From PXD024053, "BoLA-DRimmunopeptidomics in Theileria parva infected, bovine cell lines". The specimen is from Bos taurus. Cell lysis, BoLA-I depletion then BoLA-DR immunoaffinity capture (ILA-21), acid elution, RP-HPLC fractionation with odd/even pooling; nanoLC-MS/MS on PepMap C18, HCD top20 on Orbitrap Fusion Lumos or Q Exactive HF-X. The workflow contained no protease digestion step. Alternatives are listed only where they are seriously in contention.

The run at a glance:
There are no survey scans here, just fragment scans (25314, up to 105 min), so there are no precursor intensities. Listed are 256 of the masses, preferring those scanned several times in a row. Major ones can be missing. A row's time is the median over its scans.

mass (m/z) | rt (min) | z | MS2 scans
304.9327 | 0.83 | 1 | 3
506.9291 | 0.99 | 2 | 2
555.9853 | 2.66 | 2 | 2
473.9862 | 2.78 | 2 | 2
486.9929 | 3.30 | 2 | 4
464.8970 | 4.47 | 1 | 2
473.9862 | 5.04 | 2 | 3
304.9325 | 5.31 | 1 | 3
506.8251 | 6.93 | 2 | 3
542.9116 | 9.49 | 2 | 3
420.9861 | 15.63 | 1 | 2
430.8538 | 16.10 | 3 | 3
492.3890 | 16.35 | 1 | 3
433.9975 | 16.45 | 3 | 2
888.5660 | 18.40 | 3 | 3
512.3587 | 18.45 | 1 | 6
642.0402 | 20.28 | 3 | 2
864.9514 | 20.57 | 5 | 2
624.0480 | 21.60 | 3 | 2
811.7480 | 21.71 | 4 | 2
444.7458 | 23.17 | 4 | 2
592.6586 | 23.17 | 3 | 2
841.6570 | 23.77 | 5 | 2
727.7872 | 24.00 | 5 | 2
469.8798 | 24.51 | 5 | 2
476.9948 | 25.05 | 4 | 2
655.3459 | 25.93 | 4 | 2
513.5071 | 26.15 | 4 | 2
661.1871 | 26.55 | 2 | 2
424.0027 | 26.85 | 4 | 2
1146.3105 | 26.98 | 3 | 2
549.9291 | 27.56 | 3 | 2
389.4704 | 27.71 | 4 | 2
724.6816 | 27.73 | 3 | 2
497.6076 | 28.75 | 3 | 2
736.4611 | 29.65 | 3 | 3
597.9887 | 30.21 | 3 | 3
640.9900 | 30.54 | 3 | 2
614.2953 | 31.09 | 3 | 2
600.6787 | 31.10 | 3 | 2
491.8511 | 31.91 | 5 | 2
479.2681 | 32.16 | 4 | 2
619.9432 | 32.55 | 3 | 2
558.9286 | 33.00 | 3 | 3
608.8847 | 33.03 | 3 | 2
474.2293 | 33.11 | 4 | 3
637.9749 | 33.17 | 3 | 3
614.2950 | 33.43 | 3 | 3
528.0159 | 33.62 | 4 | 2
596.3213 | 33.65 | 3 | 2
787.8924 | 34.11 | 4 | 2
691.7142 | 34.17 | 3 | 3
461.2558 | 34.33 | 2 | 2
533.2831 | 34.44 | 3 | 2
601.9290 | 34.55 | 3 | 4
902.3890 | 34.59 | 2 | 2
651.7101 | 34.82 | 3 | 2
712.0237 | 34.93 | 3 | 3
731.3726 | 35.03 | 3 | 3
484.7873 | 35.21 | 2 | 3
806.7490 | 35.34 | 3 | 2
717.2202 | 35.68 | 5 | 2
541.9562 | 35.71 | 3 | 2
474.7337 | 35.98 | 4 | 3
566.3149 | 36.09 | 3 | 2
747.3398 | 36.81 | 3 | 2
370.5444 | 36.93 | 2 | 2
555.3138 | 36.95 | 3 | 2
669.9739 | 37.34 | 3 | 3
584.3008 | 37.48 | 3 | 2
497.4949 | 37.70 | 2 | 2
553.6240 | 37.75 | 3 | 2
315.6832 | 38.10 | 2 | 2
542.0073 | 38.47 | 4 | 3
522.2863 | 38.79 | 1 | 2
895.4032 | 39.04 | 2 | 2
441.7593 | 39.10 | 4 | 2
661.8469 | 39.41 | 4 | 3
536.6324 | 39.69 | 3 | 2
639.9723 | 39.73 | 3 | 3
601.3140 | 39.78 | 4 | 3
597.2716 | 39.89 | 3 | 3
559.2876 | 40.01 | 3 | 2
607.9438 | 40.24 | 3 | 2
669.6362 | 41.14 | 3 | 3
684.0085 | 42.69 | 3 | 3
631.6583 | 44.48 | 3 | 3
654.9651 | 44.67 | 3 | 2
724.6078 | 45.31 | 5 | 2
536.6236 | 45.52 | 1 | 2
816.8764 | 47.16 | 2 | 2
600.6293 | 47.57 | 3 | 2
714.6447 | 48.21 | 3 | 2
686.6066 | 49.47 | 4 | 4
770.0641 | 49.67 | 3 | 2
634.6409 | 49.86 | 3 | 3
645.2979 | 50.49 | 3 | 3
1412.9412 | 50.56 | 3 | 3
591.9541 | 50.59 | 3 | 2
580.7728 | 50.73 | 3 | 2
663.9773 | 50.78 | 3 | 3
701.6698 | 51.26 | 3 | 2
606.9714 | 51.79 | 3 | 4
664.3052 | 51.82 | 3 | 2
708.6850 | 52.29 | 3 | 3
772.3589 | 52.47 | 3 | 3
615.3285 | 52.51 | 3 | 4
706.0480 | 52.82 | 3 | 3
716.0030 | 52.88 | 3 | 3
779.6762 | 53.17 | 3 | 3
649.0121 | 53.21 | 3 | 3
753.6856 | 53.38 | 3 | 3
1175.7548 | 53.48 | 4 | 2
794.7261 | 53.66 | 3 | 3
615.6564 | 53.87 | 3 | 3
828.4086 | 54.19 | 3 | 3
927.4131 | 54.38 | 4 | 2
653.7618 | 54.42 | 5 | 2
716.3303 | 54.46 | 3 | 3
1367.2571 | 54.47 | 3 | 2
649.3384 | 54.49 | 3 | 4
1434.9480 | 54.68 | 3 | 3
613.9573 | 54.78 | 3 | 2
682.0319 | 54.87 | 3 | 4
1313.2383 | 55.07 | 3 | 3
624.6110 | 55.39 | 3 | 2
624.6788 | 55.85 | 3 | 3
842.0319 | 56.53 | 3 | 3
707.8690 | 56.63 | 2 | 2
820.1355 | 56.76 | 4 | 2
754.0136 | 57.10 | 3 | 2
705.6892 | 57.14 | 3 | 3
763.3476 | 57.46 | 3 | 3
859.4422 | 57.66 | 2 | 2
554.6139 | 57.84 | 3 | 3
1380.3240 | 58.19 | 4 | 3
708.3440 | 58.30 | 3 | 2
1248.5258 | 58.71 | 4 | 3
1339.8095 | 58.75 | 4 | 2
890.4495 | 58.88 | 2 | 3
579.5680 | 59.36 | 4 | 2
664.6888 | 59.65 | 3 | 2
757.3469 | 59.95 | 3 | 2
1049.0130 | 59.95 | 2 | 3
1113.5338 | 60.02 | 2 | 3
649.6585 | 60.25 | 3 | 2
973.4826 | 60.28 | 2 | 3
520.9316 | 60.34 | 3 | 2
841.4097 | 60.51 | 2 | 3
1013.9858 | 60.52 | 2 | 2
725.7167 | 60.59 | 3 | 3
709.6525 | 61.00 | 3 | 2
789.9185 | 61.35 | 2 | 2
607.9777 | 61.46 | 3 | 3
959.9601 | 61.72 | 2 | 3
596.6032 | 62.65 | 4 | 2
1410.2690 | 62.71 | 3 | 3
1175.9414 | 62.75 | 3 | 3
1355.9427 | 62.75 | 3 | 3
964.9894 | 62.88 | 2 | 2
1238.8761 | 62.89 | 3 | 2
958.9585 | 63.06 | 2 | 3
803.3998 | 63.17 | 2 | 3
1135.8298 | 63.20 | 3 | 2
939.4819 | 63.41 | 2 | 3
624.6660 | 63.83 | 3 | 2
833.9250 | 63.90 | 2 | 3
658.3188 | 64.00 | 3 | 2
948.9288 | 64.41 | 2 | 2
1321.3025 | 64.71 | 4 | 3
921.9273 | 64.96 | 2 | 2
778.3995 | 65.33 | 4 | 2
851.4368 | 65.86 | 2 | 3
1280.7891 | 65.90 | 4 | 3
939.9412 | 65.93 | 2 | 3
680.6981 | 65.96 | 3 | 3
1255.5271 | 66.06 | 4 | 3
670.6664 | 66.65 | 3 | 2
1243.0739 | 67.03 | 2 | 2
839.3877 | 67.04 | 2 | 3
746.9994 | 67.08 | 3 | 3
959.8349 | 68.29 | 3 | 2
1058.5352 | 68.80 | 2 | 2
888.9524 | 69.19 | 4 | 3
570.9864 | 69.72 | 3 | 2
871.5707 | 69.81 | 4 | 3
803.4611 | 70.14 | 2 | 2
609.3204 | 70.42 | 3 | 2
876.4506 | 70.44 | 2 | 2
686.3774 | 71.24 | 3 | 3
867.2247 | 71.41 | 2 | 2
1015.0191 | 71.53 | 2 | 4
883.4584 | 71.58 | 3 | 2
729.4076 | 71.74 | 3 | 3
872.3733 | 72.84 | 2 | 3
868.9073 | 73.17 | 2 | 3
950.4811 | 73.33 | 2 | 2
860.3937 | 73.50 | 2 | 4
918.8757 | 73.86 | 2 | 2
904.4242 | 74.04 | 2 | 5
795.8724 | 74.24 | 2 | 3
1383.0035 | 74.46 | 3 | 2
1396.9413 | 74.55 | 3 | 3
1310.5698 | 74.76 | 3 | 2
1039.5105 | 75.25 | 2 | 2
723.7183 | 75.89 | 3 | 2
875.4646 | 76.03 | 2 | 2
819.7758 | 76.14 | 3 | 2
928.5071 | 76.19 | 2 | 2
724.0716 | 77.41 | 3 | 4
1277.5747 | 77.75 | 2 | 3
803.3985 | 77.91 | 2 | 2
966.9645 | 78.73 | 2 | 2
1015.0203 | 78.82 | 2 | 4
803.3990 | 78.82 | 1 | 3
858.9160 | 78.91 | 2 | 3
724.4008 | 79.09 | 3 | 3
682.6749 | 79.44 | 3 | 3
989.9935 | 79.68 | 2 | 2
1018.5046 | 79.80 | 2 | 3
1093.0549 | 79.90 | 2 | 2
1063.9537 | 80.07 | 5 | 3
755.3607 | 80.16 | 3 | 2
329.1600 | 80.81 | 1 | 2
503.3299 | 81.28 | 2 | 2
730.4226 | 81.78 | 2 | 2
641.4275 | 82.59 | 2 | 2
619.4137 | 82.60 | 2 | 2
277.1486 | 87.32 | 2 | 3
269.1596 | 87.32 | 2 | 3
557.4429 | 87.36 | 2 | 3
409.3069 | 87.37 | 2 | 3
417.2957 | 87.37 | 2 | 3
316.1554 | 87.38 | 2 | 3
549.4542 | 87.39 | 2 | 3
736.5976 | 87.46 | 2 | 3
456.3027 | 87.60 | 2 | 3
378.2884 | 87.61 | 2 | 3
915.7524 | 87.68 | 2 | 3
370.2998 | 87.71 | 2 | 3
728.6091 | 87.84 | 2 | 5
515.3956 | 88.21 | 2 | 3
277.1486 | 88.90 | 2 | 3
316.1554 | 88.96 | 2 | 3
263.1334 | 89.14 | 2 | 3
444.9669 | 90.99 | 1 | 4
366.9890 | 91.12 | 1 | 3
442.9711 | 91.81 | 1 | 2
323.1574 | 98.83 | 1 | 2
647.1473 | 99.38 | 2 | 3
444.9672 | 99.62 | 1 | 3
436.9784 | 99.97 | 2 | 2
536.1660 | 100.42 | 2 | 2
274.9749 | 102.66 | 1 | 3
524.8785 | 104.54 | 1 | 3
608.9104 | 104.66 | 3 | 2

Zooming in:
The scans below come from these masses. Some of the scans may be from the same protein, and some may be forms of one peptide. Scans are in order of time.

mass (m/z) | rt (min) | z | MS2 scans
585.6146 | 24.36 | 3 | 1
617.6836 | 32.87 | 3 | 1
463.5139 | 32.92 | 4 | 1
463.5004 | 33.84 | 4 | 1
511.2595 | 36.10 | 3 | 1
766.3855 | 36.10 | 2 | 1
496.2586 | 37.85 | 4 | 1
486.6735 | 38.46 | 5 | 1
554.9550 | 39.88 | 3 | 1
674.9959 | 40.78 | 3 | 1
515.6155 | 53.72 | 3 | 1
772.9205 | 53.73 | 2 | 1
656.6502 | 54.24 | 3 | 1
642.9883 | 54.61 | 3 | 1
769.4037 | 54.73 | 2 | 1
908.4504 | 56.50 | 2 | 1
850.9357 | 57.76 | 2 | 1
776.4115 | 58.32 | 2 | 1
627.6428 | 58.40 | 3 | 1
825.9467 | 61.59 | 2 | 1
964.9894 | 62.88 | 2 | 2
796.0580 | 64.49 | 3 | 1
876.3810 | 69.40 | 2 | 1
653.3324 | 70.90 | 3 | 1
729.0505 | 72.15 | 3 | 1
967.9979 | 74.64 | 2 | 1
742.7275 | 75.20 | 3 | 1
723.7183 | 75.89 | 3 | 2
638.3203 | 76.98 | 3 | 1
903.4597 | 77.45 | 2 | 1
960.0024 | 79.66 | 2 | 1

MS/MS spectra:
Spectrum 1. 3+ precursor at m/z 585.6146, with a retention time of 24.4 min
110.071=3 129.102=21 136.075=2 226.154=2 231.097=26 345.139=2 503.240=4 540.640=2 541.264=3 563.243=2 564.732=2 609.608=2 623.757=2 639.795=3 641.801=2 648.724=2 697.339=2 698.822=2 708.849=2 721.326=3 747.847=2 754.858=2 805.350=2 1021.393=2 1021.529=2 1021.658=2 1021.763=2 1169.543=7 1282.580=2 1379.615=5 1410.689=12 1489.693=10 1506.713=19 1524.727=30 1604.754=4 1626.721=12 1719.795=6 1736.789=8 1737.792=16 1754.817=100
Explained peaks: 231.097 [y2 +PD] | 345.139 [y3 +N] | 639.795 [y10^2] | 721.326 [y11^2 +Y] | 1626.721 [y13 +GQ] | 1282.580 [b10] | 641.801 [b10^2] | 1410.689 [b11 +K] | 1524.727 [b12 +N] | 805.350 [y13-17^2] | 697.339 [b11-17^2] | 1506.713 [b12-18] | 1604.754 [b13-17] | 1754.817 [prec] | 110.071 [imm H] | 136.075 [imm Y]
Peptide call: KGQYFHSRDYKNPD
Probability: 0.90

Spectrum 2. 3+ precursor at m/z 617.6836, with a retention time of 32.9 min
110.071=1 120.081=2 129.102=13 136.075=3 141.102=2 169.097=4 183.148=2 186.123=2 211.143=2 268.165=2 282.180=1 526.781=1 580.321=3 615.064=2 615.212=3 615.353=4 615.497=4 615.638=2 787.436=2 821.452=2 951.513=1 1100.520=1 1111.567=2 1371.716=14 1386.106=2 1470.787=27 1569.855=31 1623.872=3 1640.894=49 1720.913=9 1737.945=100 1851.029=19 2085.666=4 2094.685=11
Explained peaks: 787.436 [y8] | 526.781 [y10^2 +HQ] | 1371.716 [y12 +YR] | 1470.787 [y13 +V] | 1569.855 [y14 +V] | 1640.894 [y15 +A] | 1737.945 [y16 +P] | 211.143 [b2 +IP] | 282.180 [b3 +A] | 1623.872 [y15-17] | 1720.913 [y16-17] | 183.148 [a2] | 1851.029 [prec] | 141.102 [PA-28 internal] | 169.097 [PA internal] | 268.165 [PAV internal] | 110.071 [imm H] | 136.075 [imm Y]
Peptide call: IPAVVYRHQSNGAVIAR
Probability: 0.90

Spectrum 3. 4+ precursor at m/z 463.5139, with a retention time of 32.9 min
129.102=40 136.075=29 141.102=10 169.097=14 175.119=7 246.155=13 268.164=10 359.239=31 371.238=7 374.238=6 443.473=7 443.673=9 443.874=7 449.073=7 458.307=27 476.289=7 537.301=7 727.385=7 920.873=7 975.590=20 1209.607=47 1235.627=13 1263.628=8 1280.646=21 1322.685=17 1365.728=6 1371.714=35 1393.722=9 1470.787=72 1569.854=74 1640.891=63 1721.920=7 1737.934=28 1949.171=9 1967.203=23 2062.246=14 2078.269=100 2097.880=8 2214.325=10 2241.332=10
The same neutral mass as scan 2, at another charge and at about the same time. The peaks in common include that scan's y12, y13, y14, y15 and y16.
Explained peaks: 175.119 [y1 +R] | 246.155 [y2 +A] | 359.239 [y3 +I] | 458.307 [y4 +V] | 1371.714 [y12] | 1470.787 [y13 +V] | 1569.854 [y14 +V] | 1640.891 [y15 +A] | 1737.934 [y16 +P] | 1322.685 [b12] | 1393.722 [b13 +A] | 727.385 [y13-17^2] | 1365.728 [a13] | 141.102 [PA-28 internal] | 169.097 [PA internal] | 268.164 [PAV internal] | 136.075 [imm Y]
Peptide call: IPAVVYRHQSNGAVIAR
Probability: 0.99

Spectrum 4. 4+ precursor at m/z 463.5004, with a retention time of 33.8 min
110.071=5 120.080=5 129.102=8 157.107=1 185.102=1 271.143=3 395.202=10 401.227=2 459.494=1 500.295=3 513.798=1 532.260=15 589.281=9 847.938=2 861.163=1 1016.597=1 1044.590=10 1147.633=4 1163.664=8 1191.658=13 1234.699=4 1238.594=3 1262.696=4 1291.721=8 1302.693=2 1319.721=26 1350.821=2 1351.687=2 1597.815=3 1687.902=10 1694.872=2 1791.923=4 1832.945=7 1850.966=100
Explained peaks: 395.202 [y3 +GRY] | 532.260 [y4 +H] | 589.281 [y5 +G] | 1238.594 [y11] | 1351.687 [y12 +I] | 1597.815 [y14 +FV] | 1694.872 [y15 +P] | 847.938 [y15^2] | 401.227 [b3 +RPF] | 500.295 [b4 +V] | 1044.590 [b9] | 1191.658 [b10 +F] | 1262.696 [b11 +A] | 1319.721 [b12 +G] | 513.798 [b9-18^2] | 1302.693 [b12-17] | 1016.597 [a9] | 1163.664 [a10] | 1234.699 [a11] | 1291.721 [a12] | 1850.966 [prec] | 110.071 [imm H] | 120.080 [imm F]
Peptide call: RPFVISRSTFAGHGRY
Probability: 0.99

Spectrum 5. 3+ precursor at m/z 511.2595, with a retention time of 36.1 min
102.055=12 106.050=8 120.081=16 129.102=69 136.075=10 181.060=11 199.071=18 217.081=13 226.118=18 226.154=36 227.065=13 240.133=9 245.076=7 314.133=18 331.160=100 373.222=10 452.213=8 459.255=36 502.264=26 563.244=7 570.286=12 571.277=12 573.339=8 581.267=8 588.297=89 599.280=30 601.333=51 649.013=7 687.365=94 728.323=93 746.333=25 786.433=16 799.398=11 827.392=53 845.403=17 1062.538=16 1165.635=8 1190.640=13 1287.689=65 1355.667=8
Explained peaks: 106.050 [y1 +S] | 331.160 [y3 +PQ] | 459.255 [y4 +K] | 588.297 [y5 +E] | 687.365 [y6 +V] | 786.433 [y7 +V] | 1062.538 [y9 +FE] | 1190.640 [y10 +K] | 1287.689 [y11 +P] | 245.076 [b2 +ED] | 746.333 [b6] | 845.403 [b7 +V] | 570.286 [y5-18] | 227.065 [b2-18] | 452.213 [b4-18] | 599.280 [b5-18] | 728.323 [b6-18] | 827.392 [b7-18] | 102.055 [a1] | 217.081 [a2] | 314.133 [a3] | 226.118 [PQ internal] | 226.154 [PK internal] | 373.222 [PKF internal] | 502.264 [PKFE internal] | 601.333 [PKFEV internal] | 120.081 [imm F]
Peptide call: EDPKFEVVEKPQS
Probability: 0.99

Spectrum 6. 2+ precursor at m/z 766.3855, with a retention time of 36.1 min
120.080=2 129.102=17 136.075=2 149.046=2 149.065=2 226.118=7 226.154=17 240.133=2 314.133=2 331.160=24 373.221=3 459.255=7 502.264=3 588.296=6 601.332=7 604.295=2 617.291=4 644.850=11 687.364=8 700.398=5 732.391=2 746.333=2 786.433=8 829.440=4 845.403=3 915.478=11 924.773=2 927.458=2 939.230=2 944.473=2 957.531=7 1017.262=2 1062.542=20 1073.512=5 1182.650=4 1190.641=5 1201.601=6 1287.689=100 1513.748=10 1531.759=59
Same neutral mass as scan 5, at another charge and at about the same time. The peaks in common include scan 5's y3, y4, y5, y6, y7, y9, y10 and y11.
Explained peaks: 331.160 [y3 +PQS] | 459.255 [y4 +K] | 588.296 [y5 +E] | 687.364 [y6 +V] | 786.433 [y7 +V] | 915.478 [y8 +E] | 1062.542 [y9 +F] | 1190.641 [y10 +K] | 1287.689 [y11 +P] | 617.291 [b5] | 746.333 [b6 +E] | 845.403 [b7 +V] | 944.473 [b8 +V] | 1073.512 [b9 +E] | 1201.601 [b10 +K] | 314.133 [a3] | 1531.759 [prec] | 226.118 [PQ internal] | 226.154 [PK internal] | 373.221 [PKF internal] | 502.264 [PKFE internal] | 601.332 [PKFEV internal] | 700.398 [PKFEVV internal] | 120.080 [imm F]
Peptide call: EDPKFEVVEKPQS
Probability: 0.99

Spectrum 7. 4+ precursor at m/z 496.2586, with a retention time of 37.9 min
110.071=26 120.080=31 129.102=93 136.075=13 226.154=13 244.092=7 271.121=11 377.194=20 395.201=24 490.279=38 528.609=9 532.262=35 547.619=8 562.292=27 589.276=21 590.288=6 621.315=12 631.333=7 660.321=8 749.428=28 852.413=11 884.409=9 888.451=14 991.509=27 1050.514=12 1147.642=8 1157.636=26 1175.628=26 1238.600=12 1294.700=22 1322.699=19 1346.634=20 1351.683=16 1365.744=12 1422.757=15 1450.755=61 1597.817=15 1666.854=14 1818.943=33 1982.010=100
Relative to scan 4, the neutral mass is about 131.03 Da heavier. The peaks in common include that scan's y3, y5, y11, y12 and y14. Moved by the same mass: that scan's b3 to 532.262 (b4 here), b4 to 631.333 (b5 here), b9 to 1175.628 (b10 here), b10 to 1322.699 (b11 here), b12 to 1450.755 (b13 here).
Explained peaks: 395.201 [y3 +GRY] | 589.276 [y5 +GH] | 660.321 [y6 +A] | 1238.600 [y11] | 1351.683 [y12 +I] | 1597.817 [y14 +FV] | 532.262 [b4] | 631.333 [b5 +V] | 1175.628 [b10] | 1322.699 [b11 +F] | 1450.755 [b13 +AG] | 377.194 [y3-18] | 271.121 [b2-17] | 1157.636 [b10-18] | 1147.642 [a10] | 1294.700 [a11] | 1422.757 [a13] | 991.509 [prec^2] | 1982.010 [prec] | 110.071 [imm H] | 120.080 [imm F] | 136.075 [imm Y]
Peptide call: MRPFVISRSTFAGHGRY
Probability: 0.99

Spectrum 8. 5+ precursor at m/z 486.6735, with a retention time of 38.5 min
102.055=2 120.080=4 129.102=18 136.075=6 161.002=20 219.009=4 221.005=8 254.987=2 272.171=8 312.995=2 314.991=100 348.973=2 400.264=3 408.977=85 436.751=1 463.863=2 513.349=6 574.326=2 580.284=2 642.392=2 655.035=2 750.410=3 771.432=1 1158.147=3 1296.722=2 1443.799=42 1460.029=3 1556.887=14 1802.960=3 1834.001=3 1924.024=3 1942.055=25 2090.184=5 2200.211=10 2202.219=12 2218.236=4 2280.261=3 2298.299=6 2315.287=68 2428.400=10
Explained peaks: 272.171 [y2 +PR] | 400.264 [y3 +K] | 513.349 [y4 +L] | 642.392 [y5 +E] | 771.432 [y6 +E] | 1296.722 [y11] | 1443.799 [y12 +F] | 1556.887 [y13 +I] | 1834.001 [y15 +NY] | 2090.184 [y17 +KK] | 2218.236 [y18 +Q] | 2315.287 [y19 +P] | 1158.147 [y19^2] | 463.863 [y19^5] | 2200.211 [y18-18] | 750.410 [b12-17^2] | 102.055 [imm E] | 120.080 [imm F] | 136.075 [imm Y]
Peptide call: NPQKKNYIFLRNAAEELKPR
Probability: 0.99

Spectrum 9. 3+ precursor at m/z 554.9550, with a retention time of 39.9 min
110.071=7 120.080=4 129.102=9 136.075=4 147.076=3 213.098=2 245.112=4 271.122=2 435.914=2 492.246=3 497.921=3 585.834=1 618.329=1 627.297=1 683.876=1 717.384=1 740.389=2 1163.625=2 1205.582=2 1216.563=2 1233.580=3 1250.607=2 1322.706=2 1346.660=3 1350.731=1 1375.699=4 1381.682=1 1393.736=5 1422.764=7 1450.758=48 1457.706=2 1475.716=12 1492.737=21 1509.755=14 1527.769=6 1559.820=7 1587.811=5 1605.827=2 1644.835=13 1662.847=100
Explained peaks: 213.098 [y2 +HG] | 1375.699 [y13] | 1322.706 [b11] | 1393.736 [b12 +A] | 1450.758 [b13 +G] | 1587.811 [b14 +H] | 271.122 [b2-17] | 1422.764 [a13] | 1559.820 [a14] | 1662.847 [prec] | 110.071 [imm H] | 120.080 [imm F]
Peptide call: MRPFVISRSTFAGHG
Probability: 0.90

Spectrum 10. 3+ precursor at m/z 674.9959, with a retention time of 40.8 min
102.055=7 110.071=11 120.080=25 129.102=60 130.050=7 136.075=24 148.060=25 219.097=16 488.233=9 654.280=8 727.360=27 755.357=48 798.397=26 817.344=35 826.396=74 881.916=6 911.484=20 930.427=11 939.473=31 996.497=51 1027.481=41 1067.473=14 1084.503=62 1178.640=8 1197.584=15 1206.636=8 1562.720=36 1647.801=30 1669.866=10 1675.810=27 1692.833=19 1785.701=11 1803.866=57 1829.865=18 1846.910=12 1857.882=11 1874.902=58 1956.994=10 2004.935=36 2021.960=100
Explained peaks: 654.280 [y5] | 817.344 [y6 +Y] | 930.427 [y7 +I] | 1027.481 [y8 +P] | 1084.503 [y9 +G] | 1197.584 [y10 +L] | 755.357 [b6] | 826.396 [b7 +A] | 939.473 [b8 +L] | 996.497 [b9 +G] | 1206.636 [b11 +PI] | 1067.473 [y9-17] | 727.360 [a6] | 798.397 [a7] | 911.484 [a8] | 1178.640 [a11] | 102.055 [imm E] | 110.071 [imm H] | 120.080 [imm F] | 136.075 [imm Y]
Peptide call: GQERFHALGPIYYRDSN
Probability: 0.99

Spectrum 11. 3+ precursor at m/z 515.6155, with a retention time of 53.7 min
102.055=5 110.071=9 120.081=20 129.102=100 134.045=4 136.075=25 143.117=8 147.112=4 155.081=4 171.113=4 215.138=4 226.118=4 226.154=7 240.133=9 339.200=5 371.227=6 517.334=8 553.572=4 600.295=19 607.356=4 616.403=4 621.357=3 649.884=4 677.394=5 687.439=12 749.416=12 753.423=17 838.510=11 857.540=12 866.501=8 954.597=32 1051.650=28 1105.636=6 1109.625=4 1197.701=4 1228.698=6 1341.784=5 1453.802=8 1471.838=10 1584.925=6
Explained peaks: 134.045 [y1 +D] | 621.357 [y5] | 749.416 [y6 +Q] | 600.295 [b5] | 226.118 [b2-17] | 102.055 [imm E] | 120.081 [imm F]
Peptide call: NKELDPVQKLFVD
Probability: 0.90

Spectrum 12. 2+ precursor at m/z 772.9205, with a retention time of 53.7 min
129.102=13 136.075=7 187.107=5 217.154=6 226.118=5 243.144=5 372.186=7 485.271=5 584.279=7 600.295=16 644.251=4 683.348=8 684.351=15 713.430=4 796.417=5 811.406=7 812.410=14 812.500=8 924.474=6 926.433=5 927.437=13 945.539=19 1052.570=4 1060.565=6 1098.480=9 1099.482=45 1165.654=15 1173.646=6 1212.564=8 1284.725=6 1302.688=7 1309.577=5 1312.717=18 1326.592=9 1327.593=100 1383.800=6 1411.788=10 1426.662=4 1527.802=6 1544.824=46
Explained peaks: 945.539 [y8] | 1060.565 [y9 +D] | 1173.646 [y10 +L] | 1302.688 [y11 +E] | 243.144 [b2 +NK] | 372.186 [b3 +E] | 485.271 [b4 +L] | 600.295 [b5 +D] | 796.417 [b7 +PV] | 924.474 [b8 +Q] | 1052.570 [b9 +K] | 1165.654 [b10 +L] | 1312.717 [b11 +F] | 1411.788 [b12 +V] | 226.118 [b2-17] | 1284.725 [a11] | 1383.800 [a12] | 1544.824 [prec] | 713.430 [PVQKLF internal]
Peptide call: NKELDPVQKLFVD
Probability: 0.99
Probably co-isolated: TRYYVQDGDLDVV/2 at m/z 771.88, with 217.154 [y2] | 584.279 [b4] | 683.348 [b5] | 811.406 [b6] | 926.433 [b7] | 1098.480 [b9] | 1326.592 [b11]

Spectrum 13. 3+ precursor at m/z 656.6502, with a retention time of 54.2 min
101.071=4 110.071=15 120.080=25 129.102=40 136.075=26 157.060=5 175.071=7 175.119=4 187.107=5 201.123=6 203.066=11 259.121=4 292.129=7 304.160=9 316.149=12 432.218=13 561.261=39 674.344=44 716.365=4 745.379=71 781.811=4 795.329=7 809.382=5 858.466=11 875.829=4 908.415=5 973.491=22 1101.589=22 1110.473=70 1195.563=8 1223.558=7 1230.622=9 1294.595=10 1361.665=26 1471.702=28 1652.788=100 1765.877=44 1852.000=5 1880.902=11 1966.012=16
Explained peaks: 175.119 [y1 +R] | 304.160 [y2 +E] | 432.218 [y3 +Q] | 561.261 [y4 +E] | 674.344 [y5 +L] | 745.379 [y6 +A] | 858.466 [y7 +I] | 973.491 [y8 +D] | 1101.589 [y9 +K] | 1230.622 [y10 +E] | 1361.665 [y11 +M] | 1652.788 [y13 +YQ] | 1765.877 [y14 +I] | 1880.902 [y15 +D] | 203.066 [b2 +SD] | 316.149 [b3 +I] | 1110.473 [b9] | 1223.558 [b10 +I] | 1294.595 [b11 +A] | 1471.702 [y12-18] | 175.071 [a2] | 1195.563 [a10] | 292.129 [YQ internal] | 101.071 [imm Q] | 136.075 [imm Y]
Peptide call: SDIYQMEKDIALEQER
Probability: 0.99

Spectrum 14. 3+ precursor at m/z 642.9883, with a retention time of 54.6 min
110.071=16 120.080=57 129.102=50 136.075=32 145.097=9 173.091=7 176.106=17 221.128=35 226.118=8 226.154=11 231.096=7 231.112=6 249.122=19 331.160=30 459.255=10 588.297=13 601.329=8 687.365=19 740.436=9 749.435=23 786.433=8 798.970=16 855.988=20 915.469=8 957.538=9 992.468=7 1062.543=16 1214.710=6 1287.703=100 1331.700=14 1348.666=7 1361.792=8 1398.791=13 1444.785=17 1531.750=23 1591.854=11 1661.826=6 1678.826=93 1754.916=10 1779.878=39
Relative to scan 5, the neutral mass is about 395.19 Da heavier. Shared peaks include that scan's y3, y4, y5, y6, y7 and y9.
Explained peaks: 331.160 [y3 +PQS] | 459.255 [y4 +K] | 588.297 [y5 +E] | 687.365 [y6 +V] | 786.433 [y7 +V] | 915.469 [y8 +E] | 1062.543 [y9 +F] | 1531.750 [y13] | 1678.826 [y14 +F] | 1779.878 [y15 +T] | 249.122 [b2 +FT] | 231.112 [b2-18] | 221.128 [a2] | 226.118 [PQ internal] | 226.154 [PK internal] | 601.329 [PKFEV internal] | 120.080 [imm F]
Peptide call: FTFEDPKFEVVEKPQS
Probability: 0.99

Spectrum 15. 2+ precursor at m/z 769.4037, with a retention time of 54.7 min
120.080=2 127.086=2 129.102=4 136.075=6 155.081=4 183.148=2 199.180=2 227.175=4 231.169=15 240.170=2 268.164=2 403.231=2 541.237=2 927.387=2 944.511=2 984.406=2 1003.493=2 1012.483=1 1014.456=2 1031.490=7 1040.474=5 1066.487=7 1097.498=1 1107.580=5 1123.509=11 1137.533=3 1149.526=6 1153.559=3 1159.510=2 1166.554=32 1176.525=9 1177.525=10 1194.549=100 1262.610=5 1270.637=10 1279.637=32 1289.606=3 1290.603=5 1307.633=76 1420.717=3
Explained peaks: 231.169 [y2 +LV] | 944.511 [y9] | 1107.580 [y10 +Y] | 1270.637 [y11 +Y] | 155.081 [b2 +GP] | 268.164 [b3 +I] | 1066.487 [b9] | 1123.509 [b10 +G] | 1194.549 [b11 +A] | 1307.633 [b12 +I] | 1420.717 [b13 +L] | 1177.525 [b11-17] | 1290.603 [b12-17] | 127.086 [a2] | 240.170 [a3] | 1166.554 [a11] | 1279.637 [a12] | 199.180 [IL-28 internal] | 227.175 [IL internal] | 136.075 [imm Y]
Peptide call: GPIYYRDSNGAILV
Probability: 0.99

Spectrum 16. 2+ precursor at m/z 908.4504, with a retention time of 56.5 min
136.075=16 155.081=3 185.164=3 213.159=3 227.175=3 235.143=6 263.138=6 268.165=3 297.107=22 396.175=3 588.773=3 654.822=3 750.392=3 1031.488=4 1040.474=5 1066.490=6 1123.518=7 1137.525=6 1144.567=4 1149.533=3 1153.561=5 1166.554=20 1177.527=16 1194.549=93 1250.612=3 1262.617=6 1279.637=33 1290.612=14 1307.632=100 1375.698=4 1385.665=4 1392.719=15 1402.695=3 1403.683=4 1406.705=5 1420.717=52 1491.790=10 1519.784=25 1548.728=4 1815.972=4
Compared with scan 15, the neutral mass is about 278.09 Da heavier. Recurring here: scan 15's b2, b3, b9, b10, b11, b12 and b13. Moved by the same mass: scan 15's y10 to 1385.665 (y12 here), y11 to 1548.728 (y13 here).
Explained peaks: 297.107 [y2 +YD] | 396.175 [y3 +V] | 1385.665 [y12] | 1548.728 [y13 +Y] | 155.081 [b2 +GP] | 268.165 [b3 +I] | 750.392 [b6 +YYR] | 1066.490 [b9 +DSN] | 1123.518 [b10 +G] | 1194.549 [b11 +A] | 1307.632 [b12 +I] | 1420.717 [b13 +L] | 1519.784 [b14 +V] | 1177.527 [b11-17] | 588.773 [b11-18^2] | 1290.612 [b12-17] | 1402.695 [b13-18] | 1403.683 [b13-17] | 1166.554 [a11] | 1279.637 [a12] | 1392.719 [a13] | 1491.790 [a14] | 185.164 [LV-28 internal] | 213.159 [LV internal] | 227.175 [IL internal] | 235.143 [VY-28 internal] | 263.138 [VY internal] | 136.075 [imm Y]
Peptide call: GPIYYRDSNGAILVYD
Probability: 0.99

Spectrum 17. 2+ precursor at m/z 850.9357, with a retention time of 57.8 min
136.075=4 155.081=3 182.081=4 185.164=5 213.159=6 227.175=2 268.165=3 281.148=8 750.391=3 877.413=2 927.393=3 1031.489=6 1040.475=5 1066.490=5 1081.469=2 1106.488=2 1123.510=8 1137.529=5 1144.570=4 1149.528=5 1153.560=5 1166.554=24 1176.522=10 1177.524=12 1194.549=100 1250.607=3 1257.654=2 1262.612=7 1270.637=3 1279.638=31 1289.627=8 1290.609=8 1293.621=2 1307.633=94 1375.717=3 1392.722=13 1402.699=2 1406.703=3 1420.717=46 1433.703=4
Compared with scan 16, the neutral mass is about 115.03 Da lighter. Recurring here: that scan's b2, b3, b6, b9, b10, b11, b12 and b13. Shifted by that mass: that scan's y2 to 182.081 (y1 here), y3 to 281.148 (y2 here), y12 to 1270.637 (y11 here), y13 to 1433.703 (y12 here).
Explained peaks: 182.081 [y1 +Y] | 281.148 [y2 +V] | 1270.637 [y11] | 1433.703 [y12 +Y] | 155.081 [b2 +GP] | 268.165 [b3 +I] | 750.391 [b6 +YYR] | 1066.490 [b9 +DSN] | 1123.510 [b10 +G] | 1194.549 [b11 +A] | 1307.633 [b12 +I] | 1420.717 [b13 +L] | 1106.488 [b10-17] | 1177.524 [b11-17] | 1289.627 [b12-18] | 1290.609 [b12-17] | 1402.699 [b13-18] | 1166.554 [a11] | 1279.638 [a12] | 1392.722 [a13] | 185.164 [LV-28 internal] | 213.159 [LV internal] | 227.175 [IL internal] | 136.075 [imm Y]
Peptide call: GPIYYRDSNGAILVY
Probability: 0.99

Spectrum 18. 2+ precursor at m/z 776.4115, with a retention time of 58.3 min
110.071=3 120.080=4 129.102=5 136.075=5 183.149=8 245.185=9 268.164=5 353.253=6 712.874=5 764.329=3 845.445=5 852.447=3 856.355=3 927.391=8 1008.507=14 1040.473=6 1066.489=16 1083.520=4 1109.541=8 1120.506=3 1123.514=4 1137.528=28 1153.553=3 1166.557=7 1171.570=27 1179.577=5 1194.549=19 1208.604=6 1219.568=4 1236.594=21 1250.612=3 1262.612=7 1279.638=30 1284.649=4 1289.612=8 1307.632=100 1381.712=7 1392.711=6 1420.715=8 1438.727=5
Explained peaks: 245.185 [y2 +IL] | 845.445 [y8] | 1008.507 [y9 +Y] | 1171.570 [y10 +Y] | 1284.649 [y11 +I] | 1381.712 [y12 +P] | 1438.727 [y13 +G] | 268.164 [b3 +LGP] | 1179.577 [b10] | 1236.594 [b11 +G] | 1307.632 [b12 +A] | 1420.715 [b13 +I] | 1153.553 [y10-18] | 1219.568 [b11-17] | 1289.612 [b12-18] | 1208.604 [a11] | 1279.638 [a12] | 136.075 [imm Y]
Peptide call: LGPIYYRDSNGAIL
Probability: 0.99

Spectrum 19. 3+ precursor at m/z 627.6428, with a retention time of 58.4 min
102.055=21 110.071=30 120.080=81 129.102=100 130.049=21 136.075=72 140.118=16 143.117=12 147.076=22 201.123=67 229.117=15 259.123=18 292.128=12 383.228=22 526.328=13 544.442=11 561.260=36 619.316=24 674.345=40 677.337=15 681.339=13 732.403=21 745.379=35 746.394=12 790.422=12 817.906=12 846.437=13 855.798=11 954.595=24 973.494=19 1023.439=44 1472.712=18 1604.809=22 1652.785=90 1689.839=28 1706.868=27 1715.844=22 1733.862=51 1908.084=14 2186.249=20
Compared with scan 13, this peptide measures about 87.02 Da lighter. Shared peaks include scan 13's y4, y5, y6, y8 and y13. Moved by the same mass: that scan's b9 to 1023.439 (b8 here).
Explained peaks: 561.260 [y4] | 674.345 [y5 +L] | 745.379 [y6 +A] | 973.494 [y8 +DI] | 681.339 [y11^2 +MEK] | 1652.785 [y13 +YQ] | 229.117 [b2 +DI] | 1023.439 [b8] | 1472.712 [y12-17] | 817.906 [y13-18^2] | 201.123 [a2] | 102.055 [imm E] | 136.075 [imm Y]
Peptide call: DIYQMEKDIALEQER
Probability: 0.99

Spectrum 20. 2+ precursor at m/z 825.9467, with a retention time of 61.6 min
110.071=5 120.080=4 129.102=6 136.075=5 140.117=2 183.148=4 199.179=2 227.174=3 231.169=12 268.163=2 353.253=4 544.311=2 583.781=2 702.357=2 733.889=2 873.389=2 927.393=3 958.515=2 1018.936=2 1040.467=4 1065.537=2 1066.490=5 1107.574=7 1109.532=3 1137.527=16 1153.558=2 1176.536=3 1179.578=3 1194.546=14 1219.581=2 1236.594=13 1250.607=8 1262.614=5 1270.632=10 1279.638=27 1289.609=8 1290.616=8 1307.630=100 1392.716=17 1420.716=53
Against scan 18, this peptide measures about 99.07 Da heavier. Shared peaks include that scan's b3, b10, b11, b12 and b13. Moved by the same mass: scan 18's y9 to 1107.574 (y10 here), y10 to 1270.632 (y11 here).
Explained peaks: 231.169 [y2 +LV] | 1107.574 [y10] | 1270.632 [y11 +Y] | 268.163 [b3 +LGP] | 544.311 [b5 +IY] | 1065.537 [b9] | 1179.578 [b10 +N] | 1236.594 [b11 +G] | 1307.630 [b12 +A] | 1420.716 [b13 +I] | 1290.616 [b12-17] | 1279.638 [a12] | 1392.716 [a13] | 199.179 [IL-28 internal] | 227.174 [IL internal] | 136.075 [imm Y]
Peptide call: LGPIYYRDSNGAILV
Probability: 0.99

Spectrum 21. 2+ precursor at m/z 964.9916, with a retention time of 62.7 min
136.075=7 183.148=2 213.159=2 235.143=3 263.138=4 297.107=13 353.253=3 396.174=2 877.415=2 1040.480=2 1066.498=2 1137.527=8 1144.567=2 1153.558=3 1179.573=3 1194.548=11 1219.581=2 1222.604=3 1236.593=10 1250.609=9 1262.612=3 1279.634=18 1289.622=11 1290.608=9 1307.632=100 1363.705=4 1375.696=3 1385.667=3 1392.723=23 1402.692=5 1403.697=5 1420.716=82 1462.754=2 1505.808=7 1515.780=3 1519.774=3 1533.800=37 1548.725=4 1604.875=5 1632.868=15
Against scan 16, the neutral mass is about 113.08 Da heavier. Recurring here: that scan's y2, y3, y12 and y13. Moved by the same mass: that scan's b9 to 1179.573 (b10 here), b10 to 1236.593 (b11 here), b11 to 1307.632 (b12 here), b12 to 1420.716 (b13 here), b13 to 1533.800 (b14 here).
Explained peaks: 297.107 [y2 +YD] | 396.174 [y3 +V] | 1066.498 [y10] | 1222.604 [y11 +R] | 1385.667 [y12 +Y] | 1548.725 [y13 +Y] | 1179.573 [b10] | 1236.593 [b11 +G] | 1307.632 [b12 +A] | 1420.716 [b13 +I] | 1533.800 [b14 +L] | 1632.868 [b15 +V] | 1289.622 [b12-18] | 1290.608 [b12-17] | 1403.697 [b13-17] | 1515.780 [b14-18] | 1279.634 [a12] | 1392.723 [a13] | 1505.808 [a14] | 1604.875 [a15] | 213.159 [LV internal] | 235.143 [VY-28 internal] | 263.138 [VY internal] | 136.075 [imm Y]
Peptide call: LGPIYYRDSNGAILVYD
Probability: 0.99

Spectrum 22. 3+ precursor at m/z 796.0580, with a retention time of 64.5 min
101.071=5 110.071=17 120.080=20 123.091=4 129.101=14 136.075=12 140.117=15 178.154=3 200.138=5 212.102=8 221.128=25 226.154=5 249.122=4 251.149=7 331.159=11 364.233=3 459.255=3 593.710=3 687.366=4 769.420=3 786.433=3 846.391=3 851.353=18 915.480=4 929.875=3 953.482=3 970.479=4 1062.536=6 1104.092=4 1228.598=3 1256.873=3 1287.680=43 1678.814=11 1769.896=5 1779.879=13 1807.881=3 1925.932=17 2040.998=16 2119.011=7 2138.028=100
Against scan 14, this peptide measures about 459.21 Da heavier. Recurring here: that scan's y3, y4, y6, y7, y8, y9, y14 and y15.
Explained peaks: 331.159 [y3 +PQS] | 459.255 [y4 +K] | 687.366 [y6 +VE] | 786.433 [y7 +V] | 915.480 [y8 +E] | 1062.536 [y9 +F] | 1287.680 [y11 +PK] | 1678.814 [y14 +FED] | 1779.879 [y15 +T] | 2040.998 [y17 +NF] | 2138.028 [y18 +P] | 249.122 [b2 +TF] | 769.420 [y7-17] | 221.128 [a2] | 212.102 [PN internal] | 226.154 [PK internal] | 101.071 [imm Q] | 120.080 [imm F]
Peptide call: TFPNFTFEDPKFEVVEKPQS
Probability: 0.99

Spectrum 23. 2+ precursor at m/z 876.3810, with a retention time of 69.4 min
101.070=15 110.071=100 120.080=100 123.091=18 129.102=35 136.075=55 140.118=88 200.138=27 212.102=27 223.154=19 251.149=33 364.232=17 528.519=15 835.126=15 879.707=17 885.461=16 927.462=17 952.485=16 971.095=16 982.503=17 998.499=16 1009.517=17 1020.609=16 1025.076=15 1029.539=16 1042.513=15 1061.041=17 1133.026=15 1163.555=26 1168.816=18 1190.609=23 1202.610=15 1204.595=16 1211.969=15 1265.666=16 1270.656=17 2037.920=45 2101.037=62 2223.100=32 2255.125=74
Explained peaks: no assignments
Peptide call: not identified

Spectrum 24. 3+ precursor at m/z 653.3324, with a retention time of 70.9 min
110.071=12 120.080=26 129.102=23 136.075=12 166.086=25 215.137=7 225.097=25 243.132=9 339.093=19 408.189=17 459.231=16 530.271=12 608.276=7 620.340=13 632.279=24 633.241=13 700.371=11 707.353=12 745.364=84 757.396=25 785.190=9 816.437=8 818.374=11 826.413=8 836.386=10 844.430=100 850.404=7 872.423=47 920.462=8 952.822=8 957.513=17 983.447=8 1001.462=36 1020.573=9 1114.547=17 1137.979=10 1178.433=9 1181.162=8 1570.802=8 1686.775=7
Explained peaks: 166.086 [y1 +F] | 459.231 [y4 +HGV] | 530.271 [y5 +A] | 700.371 [y7 +GL] | 757.396 [y8 +G] | 872.423 [y9 +D] | 1001.462 [y10 +E] | 1114.547 [y11 +L] | 225.097 [b2 +SH] | 632.279 [b5 +PFY] | 745.364 [b6 +L] | 844.430 [b7 +V] | 957.513 [b8 +L] | 983.447 [y10-18] | 826.413 [b7-18] | 816.437 [a7] | 215.137 [LE-28 internal] | 243.132 [LE internal] | 408.189 [PFY internal] | 620.340 [PFYLV internal] | 110.071 [imm H] | 120.080 [imm F] | 136.075 [imm Y]
Peptide call: SHPFYLVLEDGGLAHGVF
Probability: 0.99

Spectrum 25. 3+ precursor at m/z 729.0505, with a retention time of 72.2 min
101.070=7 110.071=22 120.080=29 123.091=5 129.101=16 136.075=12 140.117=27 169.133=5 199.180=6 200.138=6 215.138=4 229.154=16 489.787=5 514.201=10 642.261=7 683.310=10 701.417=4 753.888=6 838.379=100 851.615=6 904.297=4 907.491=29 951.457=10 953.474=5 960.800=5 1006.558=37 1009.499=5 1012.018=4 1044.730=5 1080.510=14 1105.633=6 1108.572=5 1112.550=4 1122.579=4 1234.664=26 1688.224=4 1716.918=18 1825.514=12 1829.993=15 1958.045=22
Explained peaks: 514.201 [y4] | 642.261 [y5 +Q] | 838.379 [y7 +PV] | 951.457 [y8 +I] | 1080.510 [y9 +E] | 907.491 [b7] | 1006.558 [b8 +V] | 1105.633 [b9 +V] | 1234.664 [b10 +E] | 169.133 [b3-18^2] | 199.180 [a2] | 683.310 [PVQGWD internal] | 101.070 [imm Q] | 110.071 [imm H] | 136.075 [imm Y]
Peptide call: LLKEYLM[Oxidation]VVEIPVQGWDH
Probability: 0.90

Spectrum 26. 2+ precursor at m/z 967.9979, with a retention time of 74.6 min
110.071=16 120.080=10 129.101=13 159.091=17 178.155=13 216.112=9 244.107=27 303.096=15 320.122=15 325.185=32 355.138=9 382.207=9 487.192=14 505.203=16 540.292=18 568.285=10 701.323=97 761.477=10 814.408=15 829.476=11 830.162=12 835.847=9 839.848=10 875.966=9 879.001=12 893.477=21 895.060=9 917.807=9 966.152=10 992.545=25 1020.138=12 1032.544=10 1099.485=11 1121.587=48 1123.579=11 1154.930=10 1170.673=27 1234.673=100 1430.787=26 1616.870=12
Explained peaks: 320.122 [y2 +WD] | 505.203 [y4 +QG] | 701.323 [y6 +PV] | 814.408 [y7 +I] | 893.477 [b7] | 992.545 [b8 +V] | 1121.587 [b9 +E] | 1234.673 [b10 +I] | 1430.787 [b12 +PV] | 487.192 [y4-18] | 1123.579 [y10-18] | 829.476 [b7-64] | 1170.673 [b10-64] | 216.112 [GW-28 internal] | 244.107 [GW internal] | 325.185 [PVQ internal] | 382.207 [PVQG internal] | 568.285 [PVQGW internal] | 159.091 [imm W]
Peptide call: LKEYLM[Oxidation]VVEIPVQGWD
Probability: 0.90

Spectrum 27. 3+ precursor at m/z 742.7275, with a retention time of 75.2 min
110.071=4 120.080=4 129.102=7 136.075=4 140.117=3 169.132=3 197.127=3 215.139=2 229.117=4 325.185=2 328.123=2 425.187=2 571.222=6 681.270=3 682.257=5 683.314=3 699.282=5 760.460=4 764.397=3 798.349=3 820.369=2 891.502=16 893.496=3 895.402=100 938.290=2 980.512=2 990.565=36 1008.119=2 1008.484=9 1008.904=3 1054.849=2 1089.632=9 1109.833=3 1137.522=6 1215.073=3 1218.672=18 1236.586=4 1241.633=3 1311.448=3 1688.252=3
Explained peaks: 328.123 [y3 +DHG] | 571.222 [y5 +GW] | 699.282 [y6 +Q] | 798.349 [y7 +V] | 895.402 [y8 +P] | 1008.484 [y9 +I] | 1137.522 [y10 +E] | 1236.586 [y11 +V] | 760.460 [b6] | 891.502 [b7 +M] | 990.565 [b8 +V] | 1089.632 [b9 +V] | 1218.672 [b10 +E] | 681.270 [y6-18] | 682.257 [y6-17] | 169.132 [b3-18^2] | 197.127 [PV internal] | 229.117 [VE internal] | 325.185 [PVQ internal] | 683.314 [PVQGWD internal] | 110.071 [imm H] | 136.075 [imm Y]
Peptide call: LLKEYLMVVEIPVQGWDHG
Probability: 0.99

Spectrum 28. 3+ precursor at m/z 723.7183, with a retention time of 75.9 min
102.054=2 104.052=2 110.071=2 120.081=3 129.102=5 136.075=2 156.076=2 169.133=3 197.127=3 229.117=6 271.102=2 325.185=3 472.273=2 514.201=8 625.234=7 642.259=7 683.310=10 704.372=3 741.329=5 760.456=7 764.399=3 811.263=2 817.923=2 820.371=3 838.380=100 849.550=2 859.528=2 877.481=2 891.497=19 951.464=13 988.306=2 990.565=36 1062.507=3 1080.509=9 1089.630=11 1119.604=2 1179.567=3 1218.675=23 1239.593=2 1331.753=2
Compared with scan 25, the neutral mass is about 16.00 Da lighter. The peaks in common include scan 25's y4, y5, y7, y8 and y9. Moved by the same mass: that scan's b7 to 891.497, b8 to 990.565, b9 to 1089.630, b10 to 1218.675.
Explained peaks: 156.076 [y1 +H] | 271.102 [y2 +D] | 514.201 [y4 +GW] | 642.259 [y5 +Q] | 741.329 [y6 +V] | 838.380 [y7 +P] | 951.464 [y8 +I] | 1080.509 [y9 +E] | 1179.567 [y10 +V] | 760.456 [b6] | 891.497 [b7 +M] | 990.565 [b8 +V] | 1089.630 [b9 +V] | 1218.675 [b10 +E] | 1331.753 [b11 +I] | 625.234 [y5-17] | 820.371 [y7-18] | 169.133 [b3-18^2] | 197.127 [PV internal] | 229.117 [VE internal] | 325.185 [PVQ internal] | 683.310 [PVQGWD internal] | 102.054 [imm E] | 104.052 [imm M] | 110.071 [imm H] | 136.075 [imm Y]
Peptide call: LLKEYLMVVEIPVQGWDH
Probability: 0.99

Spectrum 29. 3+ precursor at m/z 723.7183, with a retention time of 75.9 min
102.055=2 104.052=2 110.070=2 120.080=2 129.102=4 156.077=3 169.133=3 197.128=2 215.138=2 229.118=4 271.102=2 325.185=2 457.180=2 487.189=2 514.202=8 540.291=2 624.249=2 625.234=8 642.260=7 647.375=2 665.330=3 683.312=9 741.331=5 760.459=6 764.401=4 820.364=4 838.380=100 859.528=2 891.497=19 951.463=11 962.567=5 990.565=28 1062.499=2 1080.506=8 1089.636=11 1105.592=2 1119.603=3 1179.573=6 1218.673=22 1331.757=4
Same precursor as scan 28 and at about the same time. Recurring here: that scan's y2, y4, y5, y6, y7, y8, y9 and y10.
Explained peaks: 156.077 [y1 +H] | 271.102 [y2 +D] | 457.180 [y3 +W] | 514.202 [y4 +G] | 642.260 [y5 +Q] | 741.331 [y6 +V] | 838.380 [y7 +P] | 951.463 [y8 +I] | 1080.506 [y9 +E] | 1179.573 [y10 +V] | 647.375 [b5] | 760.459 [b6 +L] | 891.497 [b7 +M] | 990.565 [b8 +V] | 1089.636 [b9 +V] | 1218.673 [b10 +E] | 1331.757 [b11 +I] | 624.249 [y5-18] | 625.234 [y5-17] | 820.364 [y7-18] | 1062.499 [y9-18] | 169.133 [b3-18^2] | 962.567 [a8] | 197.128 [PV internal] | 229.118 [VE internal] | 325.185 [PVQ internal] | 487.189 [QGWD internal] | 683.312 [PVQGWD internal] | 102.055 [imm E] | 104.052 [imm M] | 110.070 [imm H]
Peptide call: LLKEYLMVVEIPVQGWDH
Probability: 0.99

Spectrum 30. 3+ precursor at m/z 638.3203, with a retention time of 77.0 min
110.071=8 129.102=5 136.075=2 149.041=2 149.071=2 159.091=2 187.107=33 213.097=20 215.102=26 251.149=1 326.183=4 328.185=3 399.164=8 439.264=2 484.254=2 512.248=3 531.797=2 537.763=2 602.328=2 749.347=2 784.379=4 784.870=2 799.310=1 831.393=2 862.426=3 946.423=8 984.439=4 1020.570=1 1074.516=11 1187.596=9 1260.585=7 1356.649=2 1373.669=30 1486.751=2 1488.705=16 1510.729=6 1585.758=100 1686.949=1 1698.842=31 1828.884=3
Explained peaks: 213.097 [y2 +HG] | 326.183 [y3 +L] | 439.264 [y4 +L] | 602.328 [y5 +Y] | 831.393 [y7 +ND] | 946.423 [y8 +D] | 1074.516 [y9 +K] | 537.763 [y9^2] | 1187.596 [y10 +L] | 1373.669 [y11 +W] | 1488.705 [y12 +D] | 1585.758 [y13 +P] | 1698.842 [y14 +L] | 215.102 [b2 +DV] | 328.185 [b3 +L] | 1356.649 [y11-17] | 784.379 [y13-18^2] | 784.870 [y13-17^2] | 187.107 [a2] | 251.149 [LH internal] | 399.164 [PDW internal] | 512.248 [LPDW internal] | 110.071 [imm H] | 136.075 [imm Y] | 159.091 [imm W]
Peptide call: DVLPDWLKDNDYLLHG
Probability: 0.99

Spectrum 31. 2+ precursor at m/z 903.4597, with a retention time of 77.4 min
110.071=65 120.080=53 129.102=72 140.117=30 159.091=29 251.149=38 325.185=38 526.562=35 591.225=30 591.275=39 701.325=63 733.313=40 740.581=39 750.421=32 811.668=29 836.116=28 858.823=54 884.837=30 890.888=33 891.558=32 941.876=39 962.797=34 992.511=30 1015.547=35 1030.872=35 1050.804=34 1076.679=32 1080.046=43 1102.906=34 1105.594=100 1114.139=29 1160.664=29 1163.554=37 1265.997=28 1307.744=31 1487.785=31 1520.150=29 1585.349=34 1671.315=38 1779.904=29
Relative to scan 26, the neutral mass is about 129.08 Da lighter. Recurring here: scan 26's y6. Shifted by that mass: scan 26's b9 to 992.511 (b8 here), b10 to 1105.594 (b9 here).
Explained peaks: 701.325 [y6] | 992.511 [b8] | 1105.594 [b9 +I] | 159.091 [imm W]
Peptide call: KEYLMVVEIPVQGWD
Probability: 0.60

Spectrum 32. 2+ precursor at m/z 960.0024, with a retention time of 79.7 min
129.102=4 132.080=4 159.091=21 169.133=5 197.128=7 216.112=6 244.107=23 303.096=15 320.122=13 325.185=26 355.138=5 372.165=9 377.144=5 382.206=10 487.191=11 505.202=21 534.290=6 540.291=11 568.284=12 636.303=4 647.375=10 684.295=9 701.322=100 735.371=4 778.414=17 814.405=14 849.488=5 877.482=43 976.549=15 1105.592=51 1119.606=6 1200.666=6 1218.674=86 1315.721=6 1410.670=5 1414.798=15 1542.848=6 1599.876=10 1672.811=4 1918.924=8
Compared with scan 26, this peptide measures about 15.99 Da lighter. The peaks in common include scan 26's y2, y4, y6 and y7. Moved by the same mass: that scan's b7 to 877.482, b8 to 976.549, b9 to 1105.592, b10 to 1218.674, b12 to 1414.798.
Explained peaks: 320.122 [y2 +WD] | 377.144 [y3 +G] | 505.202 [y4 +Q] | 701.322 [y6 +PV] | 814.405 [y7 +I] | 534.290 [b4] | 647.375 [b5 +L] | 778.414 [b6 +M] | 877.482 [b7 +V] | 976.549 [b8 +V] | 1105.592 [b9 +E] | 1218.674 [b10 +I] | 1315.721 [b11 +P] | 1414.798 [b12 +V] | 1542.848 [b13 +Q] | 1599.876 [b14 +G] | 487.191 [y4-18] | 684.295 [y6-17] | 1200.666 [b10-18] | 849.488 [a7] | 169.133 [PV-28 internal] | 197.128 [PV internal] | 216.112 [GW-28 internal] | 244.107 [GW internal] | 325.185 [PVQ internal] | 372.165 [QGW internal] | 382.206 [PVQG internal] | 568.284 [PVQGW internal] | 159.091 [imm W]
Peptide call: LKEYLMVVEIPVQGWD
Probability: 0.99

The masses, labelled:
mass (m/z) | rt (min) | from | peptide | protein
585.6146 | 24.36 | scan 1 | KGQYFHSRDYKNPD | FMO5
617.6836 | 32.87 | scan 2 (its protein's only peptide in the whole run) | IPAVVYRHQSNGAVIAR | MTMR3 (rests on one peptide)
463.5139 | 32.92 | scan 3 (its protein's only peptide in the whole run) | IPAVVYRHQSNGAVIAR | MTMR3 (rests on one peptide)
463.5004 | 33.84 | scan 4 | RPFVISRSTFAGHGRY | GAA
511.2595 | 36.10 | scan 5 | EDPKFEVVEKPQS | ATP5PF
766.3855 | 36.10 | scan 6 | EDPKFEVVEKPQS | ATP5PF
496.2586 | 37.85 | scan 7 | MRPFVISRSTFAGHGRY | GAA
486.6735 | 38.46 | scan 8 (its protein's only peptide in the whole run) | NPQKKNYIFLRNAAEELKPR | RAE1 (rests on one peptide)
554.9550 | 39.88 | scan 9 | MRPFVISRSTFAGHG | GAA
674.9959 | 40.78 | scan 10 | GQERFHALGPIYYRDSN | RAB21
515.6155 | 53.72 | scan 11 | NKELDPVQKLFVD | ATP5PF
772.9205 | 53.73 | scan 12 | NKELDPVQKLFVD | ATP5PF
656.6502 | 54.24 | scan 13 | SDIYQMEKDIALEQER | PTK2B
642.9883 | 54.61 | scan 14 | FTFEDPKFEVVEKPQS | ATP5PF
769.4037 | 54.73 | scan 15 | GPIYYRDSNGAILV | RAB21
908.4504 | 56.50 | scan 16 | GPIYYRDSNGAILVYD | RAB21
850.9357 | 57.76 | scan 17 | GPIYYRDSNGAILVY | RAB21
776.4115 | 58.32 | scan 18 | LGPIYYRDSNGAIL | RAB21
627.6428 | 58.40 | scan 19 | DIYQMEKDIALEQER | PTK2B
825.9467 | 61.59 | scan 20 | LGPIYYRDSNGAILV | RAB21
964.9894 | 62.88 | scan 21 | LGPIYYRDSNGAILVYD | RAB21
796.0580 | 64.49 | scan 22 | TFPNFTFEDPKFEVVEKPQS | ATP5PF
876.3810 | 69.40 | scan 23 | unlabelled | -
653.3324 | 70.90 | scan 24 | SHPFYLVLEDGGLAHGVF | GAA
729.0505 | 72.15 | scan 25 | LLKEYLM[Oxidation]VVEIPVQGWDH | TNFAIP3
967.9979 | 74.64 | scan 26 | LKEYLM[Oxidation]VVEIPVQGWD | TNFAIP3
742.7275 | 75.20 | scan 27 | LLKEYLMVVEIPVQGWDHG | TNFAIP3
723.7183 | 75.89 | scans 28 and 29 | LLKEYLMVVEIPVQGWDH | TNFAIP3
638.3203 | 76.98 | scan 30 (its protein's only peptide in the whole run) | DVLPDWLKDNDYLLHG | ADIPOR1 (rests on one peptide)
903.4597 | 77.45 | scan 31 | KEYLMVVEIPVQGWD (uncertain) | TNFAIP3, if the peptide is right
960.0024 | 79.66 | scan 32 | LKEYLMVVEIPVQGWD | TNFAIP3

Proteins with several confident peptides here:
- Scans 4, 7, 9 and 24: 4 peptides of Lysosomal alpha-glucosidase (GAA, Q9MYM4). These scans cover residues 281-298 and 580-596 of its 937 residues.
- Scans 5, 6, 11, 12, 14 and 22: 4 peptides of ATP synthase peripheral stalk subunit F6, mitochondrial (ATP5PF, P02721). These scans cover residues 33-45 and 89-108 of its 108 residues.
- Scans 10, 15, 16, 17, 18, 20 and 21: 7 peptides of Ras-related protein Rab-21 (RAB21, Q17R06). These scans cover residues 74-97 of its 222 residues.
- Scans 13 and 19: 2 peptides of Protein-tyrosine kinase 2-beta (PTK2B, A6QR59). These scans cover residues 680-695 of its 1009 residues.
- Scans 25, 26, 27, 28, 29 and 32: 3 peptides of Tumor necrosis factor alpha-induced protein 3 (TNFAIP3, E1BKC3). These scans cover residues 302-320 of its 780 residues. Scan 31 may belong here too.